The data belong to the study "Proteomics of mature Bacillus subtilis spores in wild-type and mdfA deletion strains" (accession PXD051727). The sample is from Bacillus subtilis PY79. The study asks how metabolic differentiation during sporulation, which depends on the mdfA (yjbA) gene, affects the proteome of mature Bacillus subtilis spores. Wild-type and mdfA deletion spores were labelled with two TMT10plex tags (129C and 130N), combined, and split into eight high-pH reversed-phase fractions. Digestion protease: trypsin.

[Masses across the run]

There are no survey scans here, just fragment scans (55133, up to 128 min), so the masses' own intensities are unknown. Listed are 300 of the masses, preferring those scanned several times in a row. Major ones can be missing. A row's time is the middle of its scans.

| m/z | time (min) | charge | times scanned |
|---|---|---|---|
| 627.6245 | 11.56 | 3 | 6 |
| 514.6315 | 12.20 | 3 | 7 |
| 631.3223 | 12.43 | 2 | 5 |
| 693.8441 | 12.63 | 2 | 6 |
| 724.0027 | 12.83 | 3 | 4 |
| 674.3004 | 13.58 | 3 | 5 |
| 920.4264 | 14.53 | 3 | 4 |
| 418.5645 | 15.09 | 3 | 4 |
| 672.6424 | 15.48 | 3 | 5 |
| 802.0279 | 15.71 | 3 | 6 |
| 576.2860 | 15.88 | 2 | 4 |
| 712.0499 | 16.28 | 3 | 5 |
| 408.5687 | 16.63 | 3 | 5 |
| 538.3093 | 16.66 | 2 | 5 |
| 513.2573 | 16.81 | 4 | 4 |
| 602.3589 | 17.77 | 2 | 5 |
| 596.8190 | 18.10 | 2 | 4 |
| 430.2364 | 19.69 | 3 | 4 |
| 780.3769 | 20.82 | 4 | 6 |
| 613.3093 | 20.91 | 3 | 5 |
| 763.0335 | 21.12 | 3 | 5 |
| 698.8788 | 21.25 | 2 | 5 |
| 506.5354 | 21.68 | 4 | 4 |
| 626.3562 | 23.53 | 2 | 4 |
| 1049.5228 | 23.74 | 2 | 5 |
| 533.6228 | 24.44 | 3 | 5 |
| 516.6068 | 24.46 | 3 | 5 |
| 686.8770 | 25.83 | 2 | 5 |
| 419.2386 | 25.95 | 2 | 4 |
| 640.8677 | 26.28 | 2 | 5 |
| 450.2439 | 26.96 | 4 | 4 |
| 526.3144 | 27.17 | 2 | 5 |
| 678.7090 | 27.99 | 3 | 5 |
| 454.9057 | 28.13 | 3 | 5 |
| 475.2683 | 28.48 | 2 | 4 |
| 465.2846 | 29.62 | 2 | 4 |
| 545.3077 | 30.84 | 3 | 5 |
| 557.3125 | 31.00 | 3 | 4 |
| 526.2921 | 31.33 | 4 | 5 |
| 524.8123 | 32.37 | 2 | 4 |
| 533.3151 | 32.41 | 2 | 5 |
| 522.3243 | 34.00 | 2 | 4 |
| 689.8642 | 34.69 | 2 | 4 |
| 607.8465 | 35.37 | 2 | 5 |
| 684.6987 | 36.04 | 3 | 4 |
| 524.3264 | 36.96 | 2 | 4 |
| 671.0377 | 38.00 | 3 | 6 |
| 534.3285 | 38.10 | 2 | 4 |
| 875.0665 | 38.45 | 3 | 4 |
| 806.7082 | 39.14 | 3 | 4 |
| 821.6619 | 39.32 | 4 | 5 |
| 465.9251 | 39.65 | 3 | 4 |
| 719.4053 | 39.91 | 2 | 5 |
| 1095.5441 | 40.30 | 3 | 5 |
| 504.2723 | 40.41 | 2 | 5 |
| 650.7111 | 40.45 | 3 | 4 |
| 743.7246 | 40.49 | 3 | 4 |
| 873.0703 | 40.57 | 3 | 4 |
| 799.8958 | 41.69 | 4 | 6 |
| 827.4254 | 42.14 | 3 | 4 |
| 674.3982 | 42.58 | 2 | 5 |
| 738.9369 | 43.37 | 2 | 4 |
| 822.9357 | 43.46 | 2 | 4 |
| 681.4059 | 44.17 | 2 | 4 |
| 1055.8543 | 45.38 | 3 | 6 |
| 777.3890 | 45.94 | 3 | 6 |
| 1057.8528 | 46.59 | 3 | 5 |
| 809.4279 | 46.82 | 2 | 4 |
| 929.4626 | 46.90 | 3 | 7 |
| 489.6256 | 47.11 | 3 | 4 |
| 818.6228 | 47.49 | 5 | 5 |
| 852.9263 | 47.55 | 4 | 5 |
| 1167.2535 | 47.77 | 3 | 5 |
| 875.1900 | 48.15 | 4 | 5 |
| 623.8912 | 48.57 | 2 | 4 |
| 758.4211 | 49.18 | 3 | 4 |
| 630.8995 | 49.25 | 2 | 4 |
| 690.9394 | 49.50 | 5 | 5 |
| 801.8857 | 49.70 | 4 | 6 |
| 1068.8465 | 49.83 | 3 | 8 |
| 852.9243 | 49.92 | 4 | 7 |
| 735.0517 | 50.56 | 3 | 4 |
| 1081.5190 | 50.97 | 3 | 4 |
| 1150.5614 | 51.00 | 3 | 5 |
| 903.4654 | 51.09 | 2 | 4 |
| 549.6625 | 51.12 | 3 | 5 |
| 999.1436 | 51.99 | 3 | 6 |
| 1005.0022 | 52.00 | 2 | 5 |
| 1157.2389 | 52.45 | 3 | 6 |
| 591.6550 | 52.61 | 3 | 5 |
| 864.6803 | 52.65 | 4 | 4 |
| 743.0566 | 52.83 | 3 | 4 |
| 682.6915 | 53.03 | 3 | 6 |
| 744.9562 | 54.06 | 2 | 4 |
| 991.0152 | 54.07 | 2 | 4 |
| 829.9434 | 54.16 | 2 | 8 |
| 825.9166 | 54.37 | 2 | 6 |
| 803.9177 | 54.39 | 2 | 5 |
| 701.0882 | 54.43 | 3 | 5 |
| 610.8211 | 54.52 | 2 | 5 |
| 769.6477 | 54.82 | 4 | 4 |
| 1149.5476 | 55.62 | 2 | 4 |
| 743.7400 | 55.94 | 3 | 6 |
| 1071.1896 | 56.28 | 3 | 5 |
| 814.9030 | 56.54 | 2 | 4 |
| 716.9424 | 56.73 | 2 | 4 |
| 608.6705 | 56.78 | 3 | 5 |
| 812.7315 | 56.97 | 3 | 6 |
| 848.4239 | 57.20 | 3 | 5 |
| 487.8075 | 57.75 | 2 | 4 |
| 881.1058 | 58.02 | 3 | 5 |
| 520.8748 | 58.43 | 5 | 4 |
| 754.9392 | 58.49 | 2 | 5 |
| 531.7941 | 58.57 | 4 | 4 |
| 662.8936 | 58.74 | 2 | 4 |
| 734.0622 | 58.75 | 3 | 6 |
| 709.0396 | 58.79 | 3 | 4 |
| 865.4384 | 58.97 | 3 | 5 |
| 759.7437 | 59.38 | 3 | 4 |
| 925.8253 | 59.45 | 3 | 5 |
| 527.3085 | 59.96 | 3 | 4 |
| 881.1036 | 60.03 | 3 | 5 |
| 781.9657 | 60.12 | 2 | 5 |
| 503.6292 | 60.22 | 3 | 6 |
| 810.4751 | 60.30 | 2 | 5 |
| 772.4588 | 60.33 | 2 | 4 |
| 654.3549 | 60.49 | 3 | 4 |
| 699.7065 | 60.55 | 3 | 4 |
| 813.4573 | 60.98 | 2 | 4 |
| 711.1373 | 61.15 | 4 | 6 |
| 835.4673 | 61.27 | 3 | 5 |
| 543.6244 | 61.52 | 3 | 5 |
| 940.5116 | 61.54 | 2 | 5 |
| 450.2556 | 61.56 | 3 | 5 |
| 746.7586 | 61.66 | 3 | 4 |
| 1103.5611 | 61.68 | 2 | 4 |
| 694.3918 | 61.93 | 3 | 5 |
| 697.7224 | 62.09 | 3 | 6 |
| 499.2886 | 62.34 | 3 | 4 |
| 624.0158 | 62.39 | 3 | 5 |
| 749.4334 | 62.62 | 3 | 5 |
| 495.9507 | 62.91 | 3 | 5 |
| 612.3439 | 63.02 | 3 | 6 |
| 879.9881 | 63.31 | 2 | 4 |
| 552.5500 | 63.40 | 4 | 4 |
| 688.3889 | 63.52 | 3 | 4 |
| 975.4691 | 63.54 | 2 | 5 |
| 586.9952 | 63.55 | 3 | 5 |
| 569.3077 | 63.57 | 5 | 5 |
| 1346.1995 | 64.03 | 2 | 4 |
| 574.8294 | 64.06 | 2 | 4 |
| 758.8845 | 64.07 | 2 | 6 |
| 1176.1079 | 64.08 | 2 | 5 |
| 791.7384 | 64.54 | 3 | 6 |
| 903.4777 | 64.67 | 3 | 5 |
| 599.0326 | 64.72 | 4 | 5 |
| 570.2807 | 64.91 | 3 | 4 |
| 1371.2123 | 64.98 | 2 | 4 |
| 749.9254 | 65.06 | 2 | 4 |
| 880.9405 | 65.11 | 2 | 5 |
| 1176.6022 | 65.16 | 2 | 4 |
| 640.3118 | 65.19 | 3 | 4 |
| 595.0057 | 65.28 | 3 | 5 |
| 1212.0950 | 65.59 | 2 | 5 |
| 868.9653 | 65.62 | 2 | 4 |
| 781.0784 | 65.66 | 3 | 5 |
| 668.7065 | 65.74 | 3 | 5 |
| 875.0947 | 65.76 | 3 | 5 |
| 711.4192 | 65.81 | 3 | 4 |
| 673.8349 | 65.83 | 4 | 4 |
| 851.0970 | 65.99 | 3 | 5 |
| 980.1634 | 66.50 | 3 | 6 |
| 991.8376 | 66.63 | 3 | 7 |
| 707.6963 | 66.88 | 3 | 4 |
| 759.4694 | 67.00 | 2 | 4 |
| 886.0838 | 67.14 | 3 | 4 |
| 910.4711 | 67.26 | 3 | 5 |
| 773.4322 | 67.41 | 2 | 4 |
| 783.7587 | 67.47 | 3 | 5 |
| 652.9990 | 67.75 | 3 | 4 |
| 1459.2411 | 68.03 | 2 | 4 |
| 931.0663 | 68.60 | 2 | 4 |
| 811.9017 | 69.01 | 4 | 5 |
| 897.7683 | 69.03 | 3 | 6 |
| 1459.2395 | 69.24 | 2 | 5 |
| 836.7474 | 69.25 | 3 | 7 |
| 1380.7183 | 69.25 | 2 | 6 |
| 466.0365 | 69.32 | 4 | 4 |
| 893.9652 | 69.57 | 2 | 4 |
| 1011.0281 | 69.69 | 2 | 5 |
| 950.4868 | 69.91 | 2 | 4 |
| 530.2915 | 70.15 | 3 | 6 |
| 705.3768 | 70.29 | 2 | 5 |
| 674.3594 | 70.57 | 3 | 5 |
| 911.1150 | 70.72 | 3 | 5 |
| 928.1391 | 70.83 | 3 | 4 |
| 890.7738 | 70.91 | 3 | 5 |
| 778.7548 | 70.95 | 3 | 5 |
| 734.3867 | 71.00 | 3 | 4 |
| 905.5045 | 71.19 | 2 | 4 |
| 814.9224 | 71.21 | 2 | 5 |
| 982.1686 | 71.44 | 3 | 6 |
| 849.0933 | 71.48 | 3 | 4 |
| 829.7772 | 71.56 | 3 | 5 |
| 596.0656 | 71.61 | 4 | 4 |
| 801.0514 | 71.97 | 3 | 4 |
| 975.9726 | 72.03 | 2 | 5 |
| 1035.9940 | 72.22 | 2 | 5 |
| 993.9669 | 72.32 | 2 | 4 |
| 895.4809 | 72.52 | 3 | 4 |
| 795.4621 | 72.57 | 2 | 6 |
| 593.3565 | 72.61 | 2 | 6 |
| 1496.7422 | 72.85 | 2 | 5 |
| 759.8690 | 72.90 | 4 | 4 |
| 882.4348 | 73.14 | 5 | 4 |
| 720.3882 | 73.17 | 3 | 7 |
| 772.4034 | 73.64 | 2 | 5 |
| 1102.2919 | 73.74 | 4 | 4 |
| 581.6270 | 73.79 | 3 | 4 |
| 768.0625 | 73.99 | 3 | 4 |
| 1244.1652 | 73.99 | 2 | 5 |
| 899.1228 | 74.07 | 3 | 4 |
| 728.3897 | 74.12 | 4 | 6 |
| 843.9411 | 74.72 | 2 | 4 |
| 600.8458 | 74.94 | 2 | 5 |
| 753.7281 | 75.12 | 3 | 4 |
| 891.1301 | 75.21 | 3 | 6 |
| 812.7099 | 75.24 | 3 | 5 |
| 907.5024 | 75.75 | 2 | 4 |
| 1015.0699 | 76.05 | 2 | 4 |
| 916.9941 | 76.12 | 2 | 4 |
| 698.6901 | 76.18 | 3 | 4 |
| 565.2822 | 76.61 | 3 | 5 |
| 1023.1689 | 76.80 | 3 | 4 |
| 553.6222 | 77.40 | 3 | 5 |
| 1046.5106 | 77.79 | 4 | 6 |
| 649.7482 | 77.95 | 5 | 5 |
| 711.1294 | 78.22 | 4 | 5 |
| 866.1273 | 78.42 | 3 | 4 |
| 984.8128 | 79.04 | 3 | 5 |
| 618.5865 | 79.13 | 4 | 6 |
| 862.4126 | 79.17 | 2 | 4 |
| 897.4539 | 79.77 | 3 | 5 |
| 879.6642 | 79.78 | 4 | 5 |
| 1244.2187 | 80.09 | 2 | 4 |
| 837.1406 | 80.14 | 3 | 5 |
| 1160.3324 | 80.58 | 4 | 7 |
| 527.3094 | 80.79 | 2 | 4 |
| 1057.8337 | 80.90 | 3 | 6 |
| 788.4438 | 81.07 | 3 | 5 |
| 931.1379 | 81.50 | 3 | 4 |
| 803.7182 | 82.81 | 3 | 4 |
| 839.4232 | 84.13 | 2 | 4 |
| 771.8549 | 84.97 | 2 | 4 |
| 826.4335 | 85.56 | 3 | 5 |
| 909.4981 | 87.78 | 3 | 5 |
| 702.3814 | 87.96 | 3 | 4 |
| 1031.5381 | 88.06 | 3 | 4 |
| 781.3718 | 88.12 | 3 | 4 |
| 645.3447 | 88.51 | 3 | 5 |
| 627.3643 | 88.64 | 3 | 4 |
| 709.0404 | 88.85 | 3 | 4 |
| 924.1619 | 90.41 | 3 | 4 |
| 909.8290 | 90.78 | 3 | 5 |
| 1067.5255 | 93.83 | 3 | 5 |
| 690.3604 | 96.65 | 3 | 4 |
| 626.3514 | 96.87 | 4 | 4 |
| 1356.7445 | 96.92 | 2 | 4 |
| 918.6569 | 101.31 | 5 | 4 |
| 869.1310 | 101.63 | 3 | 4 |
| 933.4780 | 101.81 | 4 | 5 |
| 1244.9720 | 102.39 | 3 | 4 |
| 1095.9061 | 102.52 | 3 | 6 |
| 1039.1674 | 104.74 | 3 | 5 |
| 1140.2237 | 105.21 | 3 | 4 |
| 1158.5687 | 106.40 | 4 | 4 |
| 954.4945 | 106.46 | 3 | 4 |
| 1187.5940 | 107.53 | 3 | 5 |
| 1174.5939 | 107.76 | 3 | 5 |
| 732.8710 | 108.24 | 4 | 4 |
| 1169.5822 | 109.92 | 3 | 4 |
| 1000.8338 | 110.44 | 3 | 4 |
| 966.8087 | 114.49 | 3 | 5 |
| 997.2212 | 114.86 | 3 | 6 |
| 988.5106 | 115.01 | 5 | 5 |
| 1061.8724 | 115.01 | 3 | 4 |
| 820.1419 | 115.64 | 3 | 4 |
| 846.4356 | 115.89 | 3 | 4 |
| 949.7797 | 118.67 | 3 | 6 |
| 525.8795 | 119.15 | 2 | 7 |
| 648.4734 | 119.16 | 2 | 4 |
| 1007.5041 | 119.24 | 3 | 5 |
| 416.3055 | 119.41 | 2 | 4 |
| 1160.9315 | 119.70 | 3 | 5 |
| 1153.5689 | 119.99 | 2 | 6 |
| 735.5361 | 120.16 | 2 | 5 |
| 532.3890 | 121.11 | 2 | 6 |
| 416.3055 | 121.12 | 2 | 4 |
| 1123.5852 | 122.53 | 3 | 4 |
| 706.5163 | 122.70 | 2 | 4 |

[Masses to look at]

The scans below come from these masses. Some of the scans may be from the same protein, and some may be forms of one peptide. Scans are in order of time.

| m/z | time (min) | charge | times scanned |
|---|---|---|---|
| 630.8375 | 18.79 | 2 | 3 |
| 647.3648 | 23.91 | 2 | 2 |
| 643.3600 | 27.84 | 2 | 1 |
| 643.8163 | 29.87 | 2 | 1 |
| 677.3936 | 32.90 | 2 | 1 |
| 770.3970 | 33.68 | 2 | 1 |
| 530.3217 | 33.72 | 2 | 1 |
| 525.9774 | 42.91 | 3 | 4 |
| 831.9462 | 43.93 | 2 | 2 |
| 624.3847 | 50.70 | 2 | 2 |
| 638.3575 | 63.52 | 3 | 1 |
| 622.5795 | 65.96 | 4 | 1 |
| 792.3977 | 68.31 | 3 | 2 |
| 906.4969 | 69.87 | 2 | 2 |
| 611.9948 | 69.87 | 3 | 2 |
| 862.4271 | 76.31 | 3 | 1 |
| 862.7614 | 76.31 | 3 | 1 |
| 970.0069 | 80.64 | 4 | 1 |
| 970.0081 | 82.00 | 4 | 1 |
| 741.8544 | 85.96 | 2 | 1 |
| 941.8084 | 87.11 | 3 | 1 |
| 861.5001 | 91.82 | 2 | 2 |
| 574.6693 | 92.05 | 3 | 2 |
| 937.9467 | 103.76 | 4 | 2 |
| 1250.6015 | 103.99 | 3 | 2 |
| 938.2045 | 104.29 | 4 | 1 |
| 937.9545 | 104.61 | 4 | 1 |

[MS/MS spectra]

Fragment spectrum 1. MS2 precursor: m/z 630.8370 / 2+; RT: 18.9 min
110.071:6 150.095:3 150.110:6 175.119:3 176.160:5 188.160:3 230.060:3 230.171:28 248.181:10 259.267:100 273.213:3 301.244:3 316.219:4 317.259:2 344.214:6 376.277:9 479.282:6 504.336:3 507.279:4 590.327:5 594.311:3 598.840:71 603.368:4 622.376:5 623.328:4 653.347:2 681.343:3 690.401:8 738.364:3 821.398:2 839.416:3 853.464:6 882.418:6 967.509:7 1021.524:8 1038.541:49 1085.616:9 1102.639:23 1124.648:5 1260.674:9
What each peak is: y1 (376.277) | b1 (344.214) | b2 (507.279) | b3 (594.311) | b4 (681.343) | b5 (738.364) | y4-CH4SO (603.368) | y5-CH4SO (690.401) | y6-CH4SO (853.464) | b6-CH4SO (821.398) | a1 (316.219) | a2 (479.282) | a4 (653.347) | precursor-CH4SO++ (598.840) | precursor (1260.674) | whole tag (230.171)
Sequence: (+229.16)-NYSSGM(+15.99)K(+229.16)
Estimated confidence: 0.90

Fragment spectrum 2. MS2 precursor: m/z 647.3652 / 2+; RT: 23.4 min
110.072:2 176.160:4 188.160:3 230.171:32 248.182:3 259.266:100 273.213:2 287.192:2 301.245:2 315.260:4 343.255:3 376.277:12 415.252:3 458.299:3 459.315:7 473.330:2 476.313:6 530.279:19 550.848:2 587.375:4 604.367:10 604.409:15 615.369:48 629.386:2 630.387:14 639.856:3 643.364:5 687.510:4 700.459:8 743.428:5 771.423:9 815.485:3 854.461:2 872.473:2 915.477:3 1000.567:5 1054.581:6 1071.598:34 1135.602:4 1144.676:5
What each peak is: y1 (376.277) | b3 (530.279) | b4 (643.364) | b5 (771.423) | y2-CH4SO (459.315) | y3-CH4SO (587.375) | y4-CH4SO (700.459) | b6-CH4SO (854.461) | a4 (615.369) | a5 (743.428) | whole tag (230.171)
Sequence: (+229.16)-EGNIQM(+15.99)K(+229.16)
Estimated confidence: 0.60
Also possible: something else (confidence 0.40)

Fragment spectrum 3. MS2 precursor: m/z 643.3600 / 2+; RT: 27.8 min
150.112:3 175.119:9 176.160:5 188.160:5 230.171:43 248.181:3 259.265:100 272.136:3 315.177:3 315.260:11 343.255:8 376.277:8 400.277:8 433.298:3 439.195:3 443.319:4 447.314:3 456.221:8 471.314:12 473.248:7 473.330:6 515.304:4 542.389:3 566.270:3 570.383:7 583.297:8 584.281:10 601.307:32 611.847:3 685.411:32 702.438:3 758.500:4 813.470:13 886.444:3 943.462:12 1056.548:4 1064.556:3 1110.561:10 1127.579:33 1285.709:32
What each peak is: y1 (175.119) | y4 (473.248) | y5 (601.307) | y8 (886.444) | y9 (943.462) | b1 (343.255) | b2 (400.277) | b3 (471.314) | b4 (570.383) | b5 (685.411) | b6 (813.470) | y2-NH3 (272.136) | y4-NH3 (456.221) | y5-H2O (583.297) | y5-NH3 (584.281) | a1 (315.260) | a3 (443.319) | a4 (542.389) | precursor (1285.709) | whole tag (230.171)
Sequence: (+229.16)-IGAVDQPSNR
Estimated confidence: 0.99

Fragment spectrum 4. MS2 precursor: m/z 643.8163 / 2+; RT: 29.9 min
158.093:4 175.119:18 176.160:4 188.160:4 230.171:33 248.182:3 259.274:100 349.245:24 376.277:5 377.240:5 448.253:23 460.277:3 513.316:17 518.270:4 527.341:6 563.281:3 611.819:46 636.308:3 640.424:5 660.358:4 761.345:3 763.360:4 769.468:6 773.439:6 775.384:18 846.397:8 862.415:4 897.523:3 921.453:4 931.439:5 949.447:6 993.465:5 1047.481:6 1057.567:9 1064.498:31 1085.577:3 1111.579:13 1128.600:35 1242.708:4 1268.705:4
What each peak is: y1 (175.119) | y4 (448.253) | y5 (563.281) | y7 (763.360) | b1 (377.240) | y1-NH3 (158.093) | y8-CH4SO (846.397) | b2-CH4SO (460.277) | b4-CH4SO (660.358) | b5-CH4SO (775.384) | b6-CH4SO (862.415) | b7-CH4SO (949.447) | a1 (349.245) | precursor-CH4SO++ (611.819) | whole tag (230.171)
Sequence: (+229.16)-FM(+15.99)AEDSSVR
Estimated confidence: 0.99

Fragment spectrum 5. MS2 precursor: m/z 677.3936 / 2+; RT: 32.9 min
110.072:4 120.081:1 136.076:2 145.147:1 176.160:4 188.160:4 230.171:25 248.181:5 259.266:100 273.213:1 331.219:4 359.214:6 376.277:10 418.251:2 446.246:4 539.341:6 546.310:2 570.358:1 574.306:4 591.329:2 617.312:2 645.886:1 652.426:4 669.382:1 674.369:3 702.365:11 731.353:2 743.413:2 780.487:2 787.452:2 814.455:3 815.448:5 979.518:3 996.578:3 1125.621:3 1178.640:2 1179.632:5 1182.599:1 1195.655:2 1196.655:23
What each peak is: y1 (376.277) | y2 (539.341) | y3 (652.426) | y4 (780.487) | b1 (359.214) | b2 (446.246) | b3 (574.306) | b4 (702.365) | b5 (815.448) | a1 (331.219) | a2 (418.251) | a3 (546.310) | a4 (674.369) | a5 (787.452) | immonium Y (136.076) | whole tag (230.171)
Sequence: (+229.16)-ESQQLYK(+229.16)
Estimated confidence: 0.99

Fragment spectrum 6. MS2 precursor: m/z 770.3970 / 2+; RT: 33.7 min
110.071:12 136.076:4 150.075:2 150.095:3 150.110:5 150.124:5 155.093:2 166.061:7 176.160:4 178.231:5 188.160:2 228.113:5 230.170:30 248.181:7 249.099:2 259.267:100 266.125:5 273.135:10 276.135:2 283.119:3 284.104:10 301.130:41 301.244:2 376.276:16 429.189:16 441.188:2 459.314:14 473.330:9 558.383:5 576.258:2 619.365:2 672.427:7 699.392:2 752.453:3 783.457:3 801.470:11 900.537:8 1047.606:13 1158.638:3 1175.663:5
What each peak is: y1 (376.276) | b2 (301.130) | b3 (429.189) | b4 (576.258) | y2-CH4SO (459.314) | y3-CH4SO (558.383) | y4-CH4SO (672.427) | y5-CH4SO (801.470) | y6-CH4SO (900.537) | y7-CH4SO (1047.606) | y8-CH4SO (1175.663) | b2-H2O (283.119) | a2 (273.135) | immonium H (110.071) | immonium Y (136.076) | whole tag (230.170)
Sequence: YHQFVENVM(+15.99)K(+229.16)
Estimated confidence: 0.65
Also possible: something else (confidence 0.35)

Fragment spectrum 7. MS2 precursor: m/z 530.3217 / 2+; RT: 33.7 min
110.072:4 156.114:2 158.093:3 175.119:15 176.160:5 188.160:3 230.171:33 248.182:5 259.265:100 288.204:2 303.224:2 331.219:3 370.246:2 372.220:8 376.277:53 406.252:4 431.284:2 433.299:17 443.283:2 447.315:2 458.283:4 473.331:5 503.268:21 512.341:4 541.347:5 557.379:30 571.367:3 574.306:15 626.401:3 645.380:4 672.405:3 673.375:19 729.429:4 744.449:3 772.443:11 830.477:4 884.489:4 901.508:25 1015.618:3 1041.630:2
What each peak is: y1 (175.119) | y2 (288.204) | y5 (557.379) | y6 (672.405) | y7 (729.429) | b1 (331.219) | b3 (503.268) | b4 (574.306) | b5 (673.375) | b6 (772.443) | y1-NH3 (158.093) | y3-NH3 (370.246) | a1 (303.224) | a5 (645.380) | a6 (744.449) | whole tag (230.171)
Sequence: (+229.16)-TGN(+0.98)AVVLR
Estimated confidence: 0.99

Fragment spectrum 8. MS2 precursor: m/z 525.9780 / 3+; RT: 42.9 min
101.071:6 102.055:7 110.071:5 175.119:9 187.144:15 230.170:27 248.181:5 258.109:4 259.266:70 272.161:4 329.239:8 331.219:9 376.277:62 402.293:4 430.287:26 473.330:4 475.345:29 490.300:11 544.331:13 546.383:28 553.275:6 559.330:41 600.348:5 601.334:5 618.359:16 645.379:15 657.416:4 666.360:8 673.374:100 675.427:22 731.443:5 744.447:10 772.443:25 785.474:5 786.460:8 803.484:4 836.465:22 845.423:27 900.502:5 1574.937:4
What each peak is: y1 (376.277) | y2 (475.345) | y3 (546.383) | y4 (675.427) | y5 (803.484) | b1 (331.219) | b2 (430.287) | b3 (559.330) | b4 (673.374) | b5 (772.443) | b6 (900.502) | y4-H2O (657.416) | y5-H2O (785.474) | y5-NH3 (786.460) | a2 (402.293) | a4 (645.379) | a5 (744.447) | internal QE (258.109) | immonium Q (101.071) | immonium E (102.055) | whole tag (230.170)
Sequence: (+229.16)-TVENVQEAVK(+229.16) isolated at M+1
Estimated confidence: 0.99

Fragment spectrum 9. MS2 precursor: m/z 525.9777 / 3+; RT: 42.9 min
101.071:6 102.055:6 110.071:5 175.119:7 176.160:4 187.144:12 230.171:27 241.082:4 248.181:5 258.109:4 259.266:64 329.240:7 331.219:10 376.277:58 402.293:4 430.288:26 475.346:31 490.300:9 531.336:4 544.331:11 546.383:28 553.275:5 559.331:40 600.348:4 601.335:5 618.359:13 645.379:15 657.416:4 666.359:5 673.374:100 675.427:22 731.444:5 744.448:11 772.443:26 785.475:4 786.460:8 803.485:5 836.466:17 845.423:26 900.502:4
What each peak is: y1 (376.277) | y2 (475.346) | y3 (546.383) | y4 (675.427) | y5 (803.485) | b1 (331.219) | b2 (430.288) | b3 (559.331) | b4 (673.374) | b5 (772.443) | b6 (900.502) | y4-H2O (657.416) | y5-H2O (785.475) | y5-NH3 (786.460) | a2 (402.293) | a3 (531.336) | a4 (645.379) | a5 (744.448) | internal QE (258.109) | immonium Q (101.071) | immonium E (102.055) | whole tag (230.171)
Sequence: (+229.16)-TVENVQEAVK(+229.16) isolated at M+1
Estimated confidence: 0.99

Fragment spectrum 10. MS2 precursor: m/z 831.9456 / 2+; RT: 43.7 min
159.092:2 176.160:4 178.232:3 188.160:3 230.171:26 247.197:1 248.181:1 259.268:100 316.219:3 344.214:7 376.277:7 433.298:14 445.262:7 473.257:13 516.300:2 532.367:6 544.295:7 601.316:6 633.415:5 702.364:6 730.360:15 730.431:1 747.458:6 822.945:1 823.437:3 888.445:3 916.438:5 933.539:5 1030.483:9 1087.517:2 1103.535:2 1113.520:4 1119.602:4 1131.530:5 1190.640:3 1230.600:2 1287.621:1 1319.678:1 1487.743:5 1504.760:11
What each peak is: y1 (376.277) | y2 (433.298) | y3 (532.367) | y4 (633.415) | y5 (747.458) | y6 (933.539) | y8 (1119.602) | y9 (1190.640) | y10 (1319.678) | b1 (344.214) | b2 (473.257) | b3 (544.295) | b4 (601.316) | b5 (730.360) | b6 (916.438) | b7 (1030.483) | b8 (1131.530) | b9 (1230.600) | b10 (1287.621) | y5-NH3 (730.431) | b8-H2O (1113.520) | a1 (316.219) | a2 (445.262) | a3 (516.300) | a5 (702.364) | a6 (888.445) | a8 (1103.535) | precursor-H2O++ (822.945) | precursor-NH3++ (823.437) | immonium W (159.092) | whole tag (230.171)
Sequence: (+229.16)-NEAGEWNTVGK(+229.16)
Estimated confidence: 0.99

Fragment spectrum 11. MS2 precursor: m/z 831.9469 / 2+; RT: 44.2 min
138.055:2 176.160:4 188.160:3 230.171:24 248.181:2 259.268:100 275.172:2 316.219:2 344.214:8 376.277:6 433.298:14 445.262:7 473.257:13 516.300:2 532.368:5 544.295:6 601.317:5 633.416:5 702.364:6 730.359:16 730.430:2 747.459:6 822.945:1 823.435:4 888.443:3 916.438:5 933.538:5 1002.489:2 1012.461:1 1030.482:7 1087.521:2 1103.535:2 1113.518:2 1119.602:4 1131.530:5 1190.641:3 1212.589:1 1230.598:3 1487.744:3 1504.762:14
Same precursor as scan 10. The peaks in common include that scan's y1, y2, y3, y4, y5, y6, y8 and y9.
What each peak is: y1 (376.277) | y2 (433.298) | y3 (532.368) | y4 (633.416) | y5 (747.459) | y6 (933.538) | y8 (1119.602) | y9 (1190.641) | b1 (344.214) | b2 (473.257) | b3 (544.295) | b4 (601.317) | b5 (730.359) | b6 (916.438) | b7 (1030.482) | b8 (1131.530) | b9 (1230.598) | y5-NH3 (730.430) | b8-H2O (1113.518) | b9-H2O (1212.589) | a1 (316.219) | a2 (445.262) | a3 (516.300) | a5 (702.364) | a6 (888.443) | a7 (1002.489) | a8 (1103.535) | precursor-H2O++ (822.945) | precursor-NH3++ (823.435) | whole tag (230.171)
Sequence: (+229.16)-NEAGEWNTVGK(+229.16)
Estimated confidence: 0.99

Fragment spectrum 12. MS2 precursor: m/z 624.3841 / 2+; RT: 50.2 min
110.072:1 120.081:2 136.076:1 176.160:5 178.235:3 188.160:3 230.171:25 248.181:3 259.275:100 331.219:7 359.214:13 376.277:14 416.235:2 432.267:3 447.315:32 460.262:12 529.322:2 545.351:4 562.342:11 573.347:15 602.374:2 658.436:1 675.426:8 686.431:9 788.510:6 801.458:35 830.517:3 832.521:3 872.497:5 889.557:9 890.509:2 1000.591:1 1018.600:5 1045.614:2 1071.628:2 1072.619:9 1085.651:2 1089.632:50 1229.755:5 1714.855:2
What each peak is: y1 (376.277) | y2 (447.315) | y3 (562.342) | y4 (675.426) | y5 (788.510) | y6 (889.557) | b1 (359.214) | b2 (460.262) | b3 (573.347) | b4 (686.431) | b5 (801.458) | b6 (872.497) | a1 (331.219) | a2 (432.267) | a3 (545.351) | a4 (658.436) | whole tag (230.171)
Sequence: (+229.16)-ETLLDAK(+229.16)
Estimated confidence: 0.99

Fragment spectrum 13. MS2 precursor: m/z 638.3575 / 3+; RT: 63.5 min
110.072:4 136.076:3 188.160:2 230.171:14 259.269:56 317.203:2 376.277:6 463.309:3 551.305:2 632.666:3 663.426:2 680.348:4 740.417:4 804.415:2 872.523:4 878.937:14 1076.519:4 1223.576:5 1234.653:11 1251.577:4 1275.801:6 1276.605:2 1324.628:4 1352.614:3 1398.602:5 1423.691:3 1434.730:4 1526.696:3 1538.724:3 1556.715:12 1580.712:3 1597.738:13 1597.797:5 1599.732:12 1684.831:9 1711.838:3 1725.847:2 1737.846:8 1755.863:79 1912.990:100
What each peak is: y8 (872.523) | b5 (804.415) | b5-CH4SO (740.417) | b10-NH3 (1324.628) | immonium H (110.072) | whole tag (230.171)
Sequence: (+229.16)-LNM(+15.99)AEHVTEAAVIIR isolated at M+1
Estimated confidence: 0.50
Also possible: something else (confidence 0.50)

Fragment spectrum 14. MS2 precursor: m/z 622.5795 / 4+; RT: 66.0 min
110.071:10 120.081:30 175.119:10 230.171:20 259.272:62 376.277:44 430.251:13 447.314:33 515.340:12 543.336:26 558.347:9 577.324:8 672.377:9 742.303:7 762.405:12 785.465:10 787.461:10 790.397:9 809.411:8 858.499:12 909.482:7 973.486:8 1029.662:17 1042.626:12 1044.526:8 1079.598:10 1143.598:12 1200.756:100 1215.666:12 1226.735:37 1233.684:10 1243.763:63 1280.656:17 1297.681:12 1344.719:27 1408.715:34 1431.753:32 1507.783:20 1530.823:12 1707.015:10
What each peak is: y1 (376.277) | y2 (447.314) | y7 (1079.598) | y9 (1344.719) | b2 (430.251) | b3 (543.336) | b7 (973.486) | b8 (1044.526) | b9 (1143.598) | b10 (1280.656) | b11 (1408.715) | b12 (1507.783) | y3-NH3 (558.347) | a3 (515.340) | immonium H (110.071) | immonium F (120.081) | whole tag (230.171)
Sequence: (+229.16)-AELPEGM(+15.99)AVHQVFEEQAK(+229.16)
Estimated confidence: 0.99

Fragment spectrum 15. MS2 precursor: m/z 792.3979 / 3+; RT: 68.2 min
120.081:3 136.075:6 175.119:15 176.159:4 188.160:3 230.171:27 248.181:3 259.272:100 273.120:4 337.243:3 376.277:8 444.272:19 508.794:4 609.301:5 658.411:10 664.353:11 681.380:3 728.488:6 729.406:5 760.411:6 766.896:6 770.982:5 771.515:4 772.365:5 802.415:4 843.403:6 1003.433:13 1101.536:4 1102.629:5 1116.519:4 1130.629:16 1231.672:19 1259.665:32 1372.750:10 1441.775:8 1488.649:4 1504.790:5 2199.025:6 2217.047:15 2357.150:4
What each peak is: y1 (175.119) | y5 (609.301) | y6 (772.365) | y7 (843.403) | y8 (1003.433) | y9 (1116.519) | y12 (1488.649) | b4++ (444.272) | b5++ (508.794) | b6 (1130.629) | b7 (1259.665) | b8 (1372.750) | b9++ (766.896) | b10++ (802.415) | y2-NH3 (273.120) | a6 (1102.629) | a7 (1231.672) | immonium F (120.081) | immonium Y (136.075) | whole tag (230.171)
Sequence: (+229.16)-NK(+229.16)ADENEIC(+57.02)AYFTADR
Estimated confidence: 0.99

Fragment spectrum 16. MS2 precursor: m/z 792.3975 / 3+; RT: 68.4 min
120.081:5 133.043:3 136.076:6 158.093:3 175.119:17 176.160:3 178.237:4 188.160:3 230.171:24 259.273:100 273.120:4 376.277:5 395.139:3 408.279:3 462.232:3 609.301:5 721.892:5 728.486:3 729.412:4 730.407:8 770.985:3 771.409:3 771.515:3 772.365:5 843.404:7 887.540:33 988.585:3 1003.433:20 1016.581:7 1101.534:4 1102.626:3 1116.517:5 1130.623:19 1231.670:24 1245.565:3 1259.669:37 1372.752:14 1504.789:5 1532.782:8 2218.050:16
The same precursor as scan 15 and at about the same time. The peaks in common include scan 15's b7, b8, y1, y5, y6, y7, y8 and y9.
What each peak is: y1 (175.119) | y4 (462.232) | y5 (609.301) | y6 (772.365) | y7 (843.404) | y8 (1003.433) | y9 (1116.517) | y10 (1245.565) | b4 (887.540) | b5 (1016.581) | b6 (1130.623) | b7 (1259.669) | b8 (1372.752) | b9 (1532.782) | y1-NH3 (158.093) | y2-NH3 (273.120) | a5 (988.585) | a6 (1102.626) | a7 (1231.670) | a9 (1504.789) | internal C(+57.02)AY (395.139) | immonium F (120.081) | immonium C(cam) (133.043) | immonium Y (136.076) | whole tag (230.171)
Sequence: (+229.16)-NK(+229.16)ADENEIC(+57.02)AYFTADR
Estimated confidence: 0.99

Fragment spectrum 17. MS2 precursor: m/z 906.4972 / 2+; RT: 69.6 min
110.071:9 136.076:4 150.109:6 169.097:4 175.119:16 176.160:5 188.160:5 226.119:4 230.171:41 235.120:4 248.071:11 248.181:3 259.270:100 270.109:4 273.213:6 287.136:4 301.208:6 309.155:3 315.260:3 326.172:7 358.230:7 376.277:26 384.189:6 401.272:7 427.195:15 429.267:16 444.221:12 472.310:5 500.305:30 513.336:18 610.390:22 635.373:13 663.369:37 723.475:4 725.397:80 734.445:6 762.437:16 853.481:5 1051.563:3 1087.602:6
What each peak is: y1 (175.119) | y4 (444.221) | y7 (725.397) | b1 (301.208) | b2 (358.230) | b3 (429.267) | b4 (500.305) | b5 (663.369) | b6 (762.437) | b9 (1087.602) | y4-NH3 (427.195) | a1 (273.213) | a3 (401.272) | a4 (472.310) | a5 (635.373) | a6 (734.445) | internal PA (169.097) | internal PGD (270.109) | internal PLD (326.172) | immonium Y (136.076) | whole tag (230.171)
Sequence: (+229.16)-AGAAYVPLDPALPGDR
Estimated confidence: 0.99

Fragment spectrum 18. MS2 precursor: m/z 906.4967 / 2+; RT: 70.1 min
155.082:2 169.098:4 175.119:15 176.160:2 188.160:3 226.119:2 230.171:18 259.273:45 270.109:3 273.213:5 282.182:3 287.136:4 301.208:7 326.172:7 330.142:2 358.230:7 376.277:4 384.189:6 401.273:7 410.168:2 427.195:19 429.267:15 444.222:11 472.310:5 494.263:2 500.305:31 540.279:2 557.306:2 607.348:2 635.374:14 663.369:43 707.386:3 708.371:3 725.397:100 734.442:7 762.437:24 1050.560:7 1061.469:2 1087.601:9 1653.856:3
Same precursor as scan 17. Shared peaks include scan 17's b3, b4, b5, b6, b9, y1, y4 and y7.
What each peak is: y1 (175.119) | y4 (444.222) | y5 (557.306) | y7 (725.397) | y10 (1050.560) | b1 (301.208) | b2 (358.230) | b3 (429.267) | b4 (500.305) | b5 (663.369) | b6 (762.437) | b9 (1087.601) | y3-NH3 (330.142) | y4-NH3 (427.195) | y5-NH3 (540.279) | y7-H2O (707.386) | y7-NH3 (708.371) | a1 (273.213) | a3 (401.273) | a4 (472.310) | a5 (635.374) | a6 (734.442) | internal PG (155.082) | internal PA (169.098) | internal PGD (270.109) | internal PAL (282.182) | internal PLD (326.172) | internal PLDPA (494.263) | internal PLDPAL (607.348) | whole tag (230.171)
Sequence: (+229.16)-AGAAYVPLDPALPGDR
Estimated confidence: 0.99

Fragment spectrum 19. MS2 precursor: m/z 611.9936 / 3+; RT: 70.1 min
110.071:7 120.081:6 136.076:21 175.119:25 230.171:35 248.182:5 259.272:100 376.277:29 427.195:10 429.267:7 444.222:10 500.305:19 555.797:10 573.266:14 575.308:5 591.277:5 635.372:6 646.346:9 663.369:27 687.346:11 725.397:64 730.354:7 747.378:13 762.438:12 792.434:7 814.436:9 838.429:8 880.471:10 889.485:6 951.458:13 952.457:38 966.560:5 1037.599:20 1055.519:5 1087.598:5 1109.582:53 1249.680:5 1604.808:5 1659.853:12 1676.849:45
What each peak is: y1 (175.119) | y4 (444.222) | y7 (725.397) | b3 (429.267) | b4 (500.305) | b5 (663.369) | b6 (762.438) | b9 (1109.582) | b15 (1659.853) | y4-NH3 (427.195) | y10-NH3 (1055.519) | a5 (635.372) | immonium Y (136.076) | whole tag (230.171)
Sequence: (+229.16)-AGAAYVPLDPALPGDR and a sodium ion in place of a proton (+21.982 Da), position not fixed by the fragments
Estimated confidence: 0.40
Also possible: something else (confidence 0.60)

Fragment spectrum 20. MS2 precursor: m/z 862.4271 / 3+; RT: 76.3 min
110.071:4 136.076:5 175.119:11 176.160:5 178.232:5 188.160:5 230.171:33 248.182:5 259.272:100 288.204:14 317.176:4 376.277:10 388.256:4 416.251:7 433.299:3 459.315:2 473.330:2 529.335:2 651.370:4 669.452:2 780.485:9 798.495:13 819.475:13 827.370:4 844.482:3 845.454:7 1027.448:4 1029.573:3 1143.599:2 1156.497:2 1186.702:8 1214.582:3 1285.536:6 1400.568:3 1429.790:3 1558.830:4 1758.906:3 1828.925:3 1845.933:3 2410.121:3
What each peak is: y1 (175.119) | y6 (827.370) | y8 (1027.448) | y9 (1156.497) | y10 (1285.536) | b1 (416.251) | b2 (529.335) | b6 (1186.702) | b8 (1429.790) | b9 (1558.830) | b11 (1758.906) | b12 (1845.933) | b12-NH3 (1828.925) | a1 (388.256) | immonium Y (136.076) | whole tag (230.171)
Sequence: (+229.16)-WLGK(+229.16)QDNEEAESYWSER
Estimated confidence: 0.99

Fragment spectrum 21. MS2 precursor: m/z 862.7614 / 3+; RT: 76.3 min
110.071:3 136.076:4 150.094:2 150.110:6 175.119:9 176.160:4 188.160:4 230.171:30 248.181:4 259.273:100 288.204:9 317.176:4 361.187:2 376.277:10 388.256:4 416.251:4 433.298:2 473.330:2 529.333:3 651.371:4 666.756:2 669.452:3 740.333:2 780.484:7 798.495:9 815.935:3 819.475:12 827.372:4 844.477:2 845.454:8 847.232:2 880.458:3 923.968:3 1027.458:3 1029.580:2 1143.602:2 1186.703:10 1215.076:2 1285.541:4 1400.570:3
Compared with scan 20, the neutral mass is about 1.00 Da heavier. Recurring here: that scan's b1, b2, b6, y1, y6, y8 and y10.
What each peak is: y1 (175.119) | y5 (740.333) | y6 (827.372) | y8 (1027.458) | y10 (1285.541) | y11 (1400.570) | b1 (416.251) | b2 (529.333) | b6 (1186.703) | b7++ (651.371) | b10++ (815.935) | b11++ (880.458) | b12++ (923.968) | a1 (388.256) | immonium Y (136.076) | whole tag (230.171)
Sequence: (+229.16)-WLGK(+229.16)QDN(+0.98)EEAESYWSER
Estimated confidence: 0.99

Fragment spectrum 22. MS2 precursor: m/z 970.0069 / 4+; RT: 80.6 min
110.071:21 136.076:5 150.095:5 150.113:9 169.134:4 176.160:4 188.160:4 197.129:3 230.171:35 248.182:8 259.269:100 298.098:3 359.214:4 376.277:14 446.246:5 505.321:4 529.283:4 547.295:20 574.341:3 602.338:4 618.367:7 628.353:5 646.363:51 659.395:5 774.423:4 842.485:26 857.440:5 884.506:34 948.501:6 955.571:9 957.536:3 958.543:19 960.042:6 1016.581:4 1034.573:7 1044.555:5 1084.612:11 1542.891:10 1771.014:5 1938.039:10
What each peak is: y1 (376.277) | y2 (505.321) | y6 (948.501) | b1 (359.214) | b2 (446.246) | b3 (547.295) | b4 (646.363) | b6 (842.485) | b7 (955.571) | b8 (1084.612) | y4-CH4SO (659.395) | y6-CH4SO (884.506) | y10-CH4SO (1542.891) | y12-CH4SO (1771.014) | b3-H2O (529.283) | b4-H2O (628.353) | a4 (618.367) | immonium H (110.071) | whole tag (230.171)
Sequence: (+229.16)-ESTVPVLETGAGNC(+57.02)HIFIDETAK(+229.16)PQM(+15.99)AEK(+229.16) isolated at M+1
Estimated confidence: 0.60
Also possible: (+229.16)-ESTVPVLETGAGN(+0.98)C(+57.02)HIFIDETAK(+229.16)PQM(+15.99)AEK(+229.16) (confidence 0.30)
A deamidated peptide is hard to tell from a heavier isotope of the unmodified one.

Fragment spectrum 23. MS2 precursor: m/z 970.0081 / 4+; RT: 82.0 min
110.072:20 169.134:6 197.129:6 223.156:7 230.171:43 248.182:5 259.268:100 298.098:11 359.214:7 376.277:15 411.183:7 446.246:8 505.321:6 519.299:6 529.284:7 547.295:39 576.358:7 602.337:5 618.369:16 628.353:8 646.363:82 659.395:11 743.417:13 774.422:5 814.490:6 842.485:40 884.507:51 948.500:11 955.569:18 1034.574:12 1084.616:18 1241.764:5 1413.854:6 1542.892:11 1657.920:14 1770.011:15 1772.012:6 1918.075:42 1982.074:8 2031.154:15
What each peak is: y1 (376.277) | y2 (505.321) | y3 (576.358) | y6 (948.500) | y13 (1982.074) | b1 (359.214) | b2 (446.246) | b3 (547.295) | b4 (646.363) | b5 (743.417) | b6 (842.485) | b7 (955.569) | b8 (1084.616) | y4-CH4SO (659.395) | y6-CH4SO (884.507) | y7-CH4SO (1241.764) | y9-CH4SO (1413.854) | y10-CH4SO (1542.892) | y11-CH4SO (1657.920) | y13-CH4SO (1918.075) | y14-CH4SO (2031.154) | b3-H2O (529.284) | b4-H2O (628.353) | a3 (519.299) | a4 (618.369) | a6 (814.490) | internal VP-CO (169.134) | internal VP (197.129) | internal C(+57.02)H (298.098) | internal C(+57.02)HI (411.183) | immonium H (110.072) | whole tag (230.171)
Sequence: (+229.16)-ESTVPVLETGAGNC(+57.02)HIFIDETAK(+229.16)PQM(+15.99)AEK(+229.16) isolated at M+1
Estimated confidence: 0.75
Also possible: (+229.16)-ESTVPVLETGAGN(+0.98)C(+57.02)HIFIDETAK(+229.16)PQM(+15.99)AEK(+229.16) (confidence 0.15); something else (confidence 0.10)
A deamidated peptide is hard to tell from a heavier isotope of the unmodified one.

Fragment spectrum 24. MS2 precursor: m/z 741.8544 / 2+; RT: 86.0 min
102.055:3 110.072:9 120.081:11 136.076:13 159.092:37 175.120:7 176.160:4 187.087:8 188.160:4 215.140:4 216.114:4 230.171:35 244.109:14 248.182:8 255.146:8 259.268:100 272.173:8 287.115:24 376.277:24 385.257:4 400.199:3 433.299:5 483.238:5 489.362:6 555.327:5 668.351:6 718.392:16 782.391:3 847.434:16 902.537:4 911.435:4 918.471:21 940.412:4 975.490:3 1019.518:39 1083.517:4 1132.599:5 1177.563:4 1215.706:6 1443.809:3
What each peak is: none made
Sequence: not identified

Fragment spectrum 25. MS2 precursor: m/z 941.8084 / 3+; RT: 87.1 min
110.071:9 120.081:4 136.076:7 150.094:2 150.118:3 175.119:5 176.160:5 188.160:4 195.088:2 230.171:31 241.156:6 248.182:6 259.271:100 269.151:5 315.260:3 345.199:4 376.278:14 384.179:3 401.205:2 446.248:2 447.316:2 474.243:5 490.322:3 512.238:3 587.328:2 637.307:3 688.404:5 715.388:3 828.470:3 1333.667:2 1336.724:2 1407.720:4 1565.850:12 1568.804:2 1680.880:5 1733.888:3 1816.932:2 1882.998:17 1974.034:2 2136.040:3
What each peak is: y1 (175.119) | y6 (688.404) | y14 (1974.034) | b1 (345.199) | b2 (474.243) | b3 (637.307) | b7 (1336.724) | b10 (1733.888) | b13 (2136.040) | b9-H2O (1568.804) | b11-H2O (1816.932) | a2 (446.248) | immonium F (120.081) | immonium Y (136.076) | whole tag (230.171)
Sequence: (+229.16)-DEYVNK(+229.16)EYSFTWDETLVAR
Estimated confidence: 0.90

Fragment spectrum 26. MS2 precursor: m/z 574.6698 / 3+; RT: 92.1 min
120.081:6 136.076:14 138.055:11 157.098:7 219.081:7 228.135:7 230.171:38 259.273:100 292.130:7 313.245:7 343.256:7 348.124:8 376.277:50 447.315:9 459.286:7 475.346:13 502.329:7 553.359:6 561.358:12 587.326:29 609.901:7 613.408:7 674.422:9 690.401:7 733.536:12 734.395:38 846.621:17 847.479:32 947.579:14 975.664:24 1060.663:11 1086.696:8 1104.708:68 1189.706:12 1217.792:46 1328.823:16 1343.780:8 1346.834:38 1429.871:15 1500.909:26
What each peak is: y1 (376.277) | y2 (447.315) | y3 (561.358) | y4 (690.401) | b3 (587.326) | b4 (734.395) | b5 (847.479) | immonium F (120.081) | whole tag (230.171)
Sequence: (+229.16)-ELDFLLAENAK(+229.16) isolated at M+1
Estimated confidence: 0.98

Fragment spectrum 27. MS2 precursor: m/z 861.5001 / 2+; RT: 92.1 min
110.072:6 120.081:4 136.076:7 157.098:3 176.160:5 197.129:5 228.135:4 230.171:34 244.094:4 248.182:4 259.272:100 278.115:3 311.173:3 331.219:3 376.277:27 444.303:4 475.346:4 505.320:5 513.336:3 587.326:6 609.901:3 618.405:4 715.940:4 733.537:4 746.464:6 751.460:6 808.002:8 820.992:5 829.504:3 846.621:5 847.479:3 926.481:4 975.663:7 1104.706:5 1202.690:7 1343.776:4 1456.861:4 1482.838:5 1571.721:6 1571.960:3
What each peak is: y1 (376.277) | b3 (587.326) | b5 (847.479) | a1 (331.219) | a2 (444.303) | immonium F (120.081) | whole tag (230.171)
Sequence: (+229.16)-ELDFLLAENAK(+229.16) isolated at M+1
Estimated confidence: 0.45
Also possible: (+229.16)-SAAQLM(+15.99)ETIRK(+229.16) (confidence 0.05); something else (confidence 0.50)
Different peptides fit this precursor.

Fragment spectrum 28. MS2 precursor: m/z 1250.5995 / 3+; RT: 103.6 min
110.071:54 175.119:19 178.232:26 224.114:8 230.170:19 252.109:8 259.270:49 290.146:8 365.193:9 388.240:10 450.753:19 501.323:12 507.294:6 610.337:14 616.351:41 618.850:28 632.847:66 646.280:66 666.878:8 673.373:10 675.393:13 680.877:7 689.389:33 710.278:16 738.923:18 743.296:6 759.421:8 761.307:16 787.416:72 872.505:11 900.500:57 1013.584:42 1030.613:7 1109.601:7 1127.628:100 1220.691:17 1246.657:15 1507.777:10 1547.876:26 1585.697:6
What each peak is: y1 (175.119) | y2 (290.146) | y6 (710.278) | b2 (388.240) | b3 (501.323) | b4 (616.351) | b5 (673.373) | b6 (787.416) | b7 (900.500) | b8 (1013.584) | b9 (1127.628) | b10++ (632.847) | b11++ (689.389) | b12++ (738.923) | b13 (1547.876) | y6-CH4SO (646.280) | y7-CH4SO (761.307) | y14-CH4SO (1585.697) | b11-NH3++ (680.877) | a6 (759.421) | a7 (872.505) | internal NH-CO (224.114) | internal NH (252.109) | internal LNH (365.193) | immonium H (110.071) | whole tag (230.170)
Sequence: (+229.16)-SALDGNLLNHLVAFENYPLDQELEN(+0.98)GSM(+15.99)EDR
Estimated confidence: 0.75
Also possible: (+229.16)-SALDGNLLNHLVAFEN(+0.98)YPLDQELENGSM(+15.99)EDR (confidence 0.10); (+229.16)-SALDGNLLNHLVAFENYPLDQELENGSM(+15.99)EDR isolated at M+1 (confidence 0.05)
A deamidated peptide is hard to tell from a heavier isotope of the unmodified one.

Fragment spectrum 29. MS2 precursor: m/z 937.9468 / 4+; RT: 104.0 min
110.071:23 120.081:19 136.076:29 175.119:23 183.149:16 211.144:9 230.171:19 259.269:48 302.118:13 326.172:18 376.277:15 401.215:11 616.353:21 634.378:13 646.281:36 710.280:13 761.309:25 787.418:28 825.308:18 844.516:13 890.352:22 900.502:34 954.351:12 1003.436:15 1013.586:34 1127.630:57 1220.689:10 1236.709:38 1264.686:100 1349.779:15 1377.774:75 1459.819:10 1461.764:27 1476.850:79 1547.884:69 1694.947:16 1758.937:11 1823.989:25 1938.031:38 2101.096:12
What each peak is: y1 (175.119) | y6 (710.280) | b4 (616.353) | b6 (787.418) | b7 (900.502) | b8 (1013.586) | b9 (1127.630) | b10 (1264.686) | b11 (1377.774) | b12 (1476.850) | b13 (1547.884) | b14 (1694.947) | b15 (1823.989) | b16 (1938.031) | b17 (2101.096) | y6-CH4SO (646.281) | b12-NH3 (1459.819) | a11 (1349.779) | internal PL-CO (183.149) | internal PL (211.144) | internal PLD (326.172) | immonium H (110.071) | immonium F (120.081) | immonium Y (136.076) | whole tag (230.171)
Sequence: (+229.16)-SALDGNLLNHLVAFENYPLDQELENGSM(+15.99)EDR
Estimated confidence: 0.90

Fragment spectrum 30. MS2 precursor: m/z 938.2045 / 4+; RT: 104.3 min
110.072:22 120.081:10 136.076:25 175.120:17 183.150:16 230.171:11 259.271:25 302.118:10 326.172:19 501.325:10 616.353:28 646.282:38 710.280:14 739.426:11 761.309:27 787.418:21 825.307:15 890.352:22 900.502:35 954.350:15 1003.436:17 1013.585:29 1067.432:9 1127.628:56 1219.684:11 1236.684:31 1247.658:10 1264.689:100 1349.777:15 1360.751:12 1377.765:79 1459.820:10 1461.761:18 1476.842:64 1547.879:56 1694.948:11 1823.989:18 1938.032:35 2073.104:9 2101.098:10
Against scan 29, the neutral mass is about 1.03 Da heavier. Shared peaks include that scan's b12, b13, b14, b15, b16, b17, y1 and y6.
What each peak is: y1 (175.120) | y6 (710.280) | y7 (825.307) | y8 (954.350) | y9 (1067.432) | b3 (501.325) | b4 (616.353) | b6 (787.418) | b7 (900.502) | b8 (1013.585) | b9 (1127.628) | b10 (1264.689) | b11 (1377.765) | b12 (1476.842) | b13 (1547.879) | b14 (1694.948) | b15 (1823.989) | b16 (1938.032) | b17 (2101.098) | y6-CH4SO (646.282) | y7-CH4SO (761.309) | y8-CH4SO (890.352) | y9-CH4SO (1003.436) | b10-NH3 (1247.658) | b11-NH3 (1360.751) | b12-NH3 (1459.820) | a11 (1349.777) | a17 (2073.104) | internal PLD (326.172) | immonium H (110.072) | immonium F (120.081) | immonium Y (136.076) | whole tag (230.171)
Sequence: (+229.16)-SALDGNLLNHLVAFENYPLDQELEN(+0.98)GSM(+15.99)EDR
Estimated confidence: 0.99

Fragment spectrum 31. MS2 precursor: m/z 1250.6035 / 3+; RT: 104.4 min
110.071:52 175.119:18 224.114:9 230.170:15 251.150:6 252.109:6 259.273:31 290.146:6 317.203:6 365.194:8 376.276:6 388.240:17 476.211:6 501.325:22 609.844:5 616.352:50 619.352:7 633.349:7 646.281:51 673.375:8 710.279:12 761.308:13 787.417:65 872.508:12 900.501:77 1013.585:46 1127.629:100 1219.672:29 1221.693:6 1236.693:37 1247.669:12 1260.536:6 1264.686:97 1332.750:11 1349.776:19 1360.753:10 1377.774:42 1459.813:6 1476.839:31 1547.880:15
What each peak is: y1 (175.119) | y2 (290.146) | y6 (710.279) | b1 (317.203) | b2 (388.240) | b3 (501.325) | b4 (616.352) | b5 (673.375) | b6 (787.417) | b7 (900.501) | b8 (1013.585) | b9 (1127.629) | b10 (1264.686) | b11 (1377.774) | b12 (1476.839) | b13 (1547.880) | y6-CH4SO (646.281) | b10-NH3 (1247.669) | b11-NH3 (1360.753) | b12-NH3 (1459.813) | a7 (872.508) | a10 (1236.693) | a11 (1349.776) | internal NH-CO (224.114) | internal HL (251.150) | internal NH (252.109) | internal LNH (365.194) | immonium H (110.071) | whole tag (230.170)
Sequence: (+229.16)-SALDGNLLNHLVAFENYPLDQELENGSM(+15.99)EDR isolated at M+1
Estimated confidence: 0.55
Also possible: (+229.16)-SALDGNLLNHLVAFENYPLDQELEN(+0.98)GSM(+15.99)EDR (confidence 0.35); (+229.16)-SALDGNLLNHLVAFEN(+0.98)YPLDQELENGSM(+15.99)EDR (confidence 0.05)
A deamidated peptide is hard to tell from a heavier isotope of the unmodified one.

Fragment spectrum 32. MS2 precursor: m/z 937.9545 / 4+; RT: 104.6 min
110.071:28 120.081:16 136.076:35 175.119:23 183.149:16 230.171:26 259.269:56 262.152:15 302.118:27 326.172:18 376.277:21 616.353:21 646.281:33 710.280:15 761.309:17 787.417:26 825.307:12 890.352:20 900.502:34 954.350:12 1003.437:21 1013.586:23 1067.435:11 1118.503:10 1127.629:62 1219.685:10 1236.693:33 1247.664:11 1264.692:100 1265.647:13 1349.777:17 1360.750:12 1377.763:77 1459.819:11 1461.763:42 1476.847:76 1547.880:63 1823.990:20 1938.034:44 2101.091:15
The same precursor as scan 29. Shared peaks include that scan's b11, b12, b13, b15, b16, b17, y1 and y6.
What each peak is: y1 (175.119) | y6 (710.280) | b4 (616.353) | b6 (787.417) | b7 (900.502) | b8 (1013.586) | b9 (1127.629) | b10 (1264.692) | b11 (1377.763) | b12 (1476.847) | b13 (1547.880) | b15 (1823.990) | b16 (1938.034) | b17 (2101.091) | y6-CH4SO (646.281) | b10-NH3 (1247.664) | b11-NH3 (1360.750) | b12-NH3 (1459.819) | a10 (1236.693) | a11 (1349.777) | internal PLD (326.172) | immonium H (110.071) | immonium F (120.081) | immonium Y (136.076) | whole tag (230.171)
Sequence: (+229.16)-SALDGNLLNHLVAFENYPLDQELENGSM(+15.99)EDR
Estimated confidence: 0.90

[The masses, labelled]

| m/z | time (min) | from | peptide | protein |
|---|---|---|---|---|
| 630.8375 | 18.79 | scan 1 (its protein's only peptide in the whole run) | (+229.16)-NYSSGM(+15.99)K(+229.16) | tagH (rests on one peptide) |
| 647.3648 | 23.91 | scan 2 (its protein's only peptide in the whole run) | (+229.16)-EGNIQM(+15.99)K(+229.16) (uncertain) | ydhB, if the peptide is right (rests on one peptide) |
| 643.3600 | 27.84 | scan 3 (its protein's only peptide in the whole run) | (+229.16)-IGAVDQPSNR | tagO (rests on one peptide) |
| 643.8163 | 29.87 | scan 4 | (+229.16)-FM(+15.99)AEDSSVR | srfAB |
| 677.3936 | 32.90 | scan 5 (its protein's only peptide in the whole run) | (+229.16)-ESQQLYK(+229.16) | rsiV (rests on one peptide) |
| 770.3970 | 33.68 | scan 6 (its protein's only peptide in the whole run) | YHQFVENVM(+15.99)K(+229.16) (uncertain) | bacG, if the peptide is right (rests on one peptide) |
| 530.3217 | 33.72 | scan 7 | (+229.16)-TGN(+0.98)AVVLR | proA |
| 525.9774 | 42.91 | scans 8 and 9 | (+229.16)-TVENVQEAVK(+229.16) isolated at M+1 | proA |
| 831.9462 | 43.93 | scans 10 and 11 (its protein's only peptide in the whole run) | (+229.16)-NEAGEWNTVGK(+229.16) | yheC (rests on one peptide) |
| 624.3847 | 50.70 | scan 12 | (+229.16)-ETLLDAK(+229.16) | srfAB |
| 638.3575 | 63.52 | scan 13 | (+229.16)-LNM(+15.99)AEHVTEAAVIIR isolated at M+1 (uncertain) | srfAB, if the peptide is right |
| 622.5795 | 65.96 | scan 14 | (+229.16)-AELPEGM(+15.99)AVHQVFEEQAK(+229.16) | srfAB |
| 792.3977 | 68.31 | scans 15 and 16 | (+229.16)-NK(+229.16)ADENEIC(+57.02)AYFTADR | srfAB |
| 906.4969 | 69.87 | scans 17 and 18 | (+229.16)-AGAAYVPLDPALPGDR | srfAB |
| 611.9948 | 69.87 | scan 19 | (+229.16)-AGAAYVPLDPALPGDR with a sodium ion in place of a proton (+21.982 Da); the site is not settled (only a guess) | srfAB, if the peptide is right |
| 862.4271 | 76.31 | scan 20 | (+229.16)-WLGK(+229.16)QDNEEAESYWSER | srfAB |
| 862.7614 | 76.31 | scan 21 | (+229.16)-WLGK(+229.16)QDN(+0.98)EEAESYWSER | srfAB |
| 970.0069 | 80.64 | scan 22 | (+229.16)-ESTVPVLETGAGNC(+57.02)HIFIDETAK(+229.16)PQM(+15.99)AEK(+229.16) isolated at M+1 (uncertain) | proA |
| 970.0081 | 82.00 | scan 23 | (+229.16)-ESTVPVLETGAGNC(+57.02)HIFIDETAK(+229.16)PQM(+15.99)AEK(+229.16) isolated at M+1 (uncertain) | proA |
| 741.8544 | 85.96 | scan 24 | unassigned | - |
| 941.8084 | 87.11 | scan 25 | (+229.16)-DEYVNK(+229.16)EYSFTWDETLVAR | srfAB |
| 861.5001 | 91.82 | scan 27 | (+229.16)-ELDFLLAENAK(+229.16) isolated at M+1 (only a guess) | proA, if the peptide is right |
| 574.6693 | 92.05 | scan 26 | (+229.16)-ELDFLLAENAK(+229.16) isolated at M+1 | proA |
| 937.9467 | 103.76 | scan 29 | (+229.16)-SALDGNLLNHLVAFENYPLDQELENGSM(+15.99)EDR | srfAB |
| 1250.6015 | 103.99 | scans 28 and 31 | (+229.16)-SALDGNLLNHLVAFENYPLDQELEN(+0.98)GSM(+15.99)EDR (uncertain) | srfAB |
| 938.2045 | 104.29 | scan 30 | (+229.16)-SALDGNLLNHLVAFENYPLDQELEN(+0.98)GSM(+15.99)EDR | srfAB |
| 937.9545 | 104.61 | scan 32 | (+229.16)-SALDGNLLNHLVAFENYPLDQELENGSM(+15.99)EDR | srfAB |

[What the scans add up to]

- Scans 4, 12, 14, 15, 16, 17, 18, 20, 21, 25, 28, 29, 30, 31 and 32: 8 peptides of Surfactin synthase subunit 2 (srfAB, Q04747). These scans cover residues 186-202, 221-239, 340-370, 459-476, 538-553, 556-564, 680-686 and 893-908 of its 3583 residues. Scans 13 and 19 may belong here too.
- Scans 7, 8, 9, 22, 23 and 26: 4 peptides of Gamma-glutamyl phosphate reductase (proA, P39821). These scans cover residues 40-50, 138-145, 214-242 and 320-329 of its 415 residues. Scan 27 may belong here too.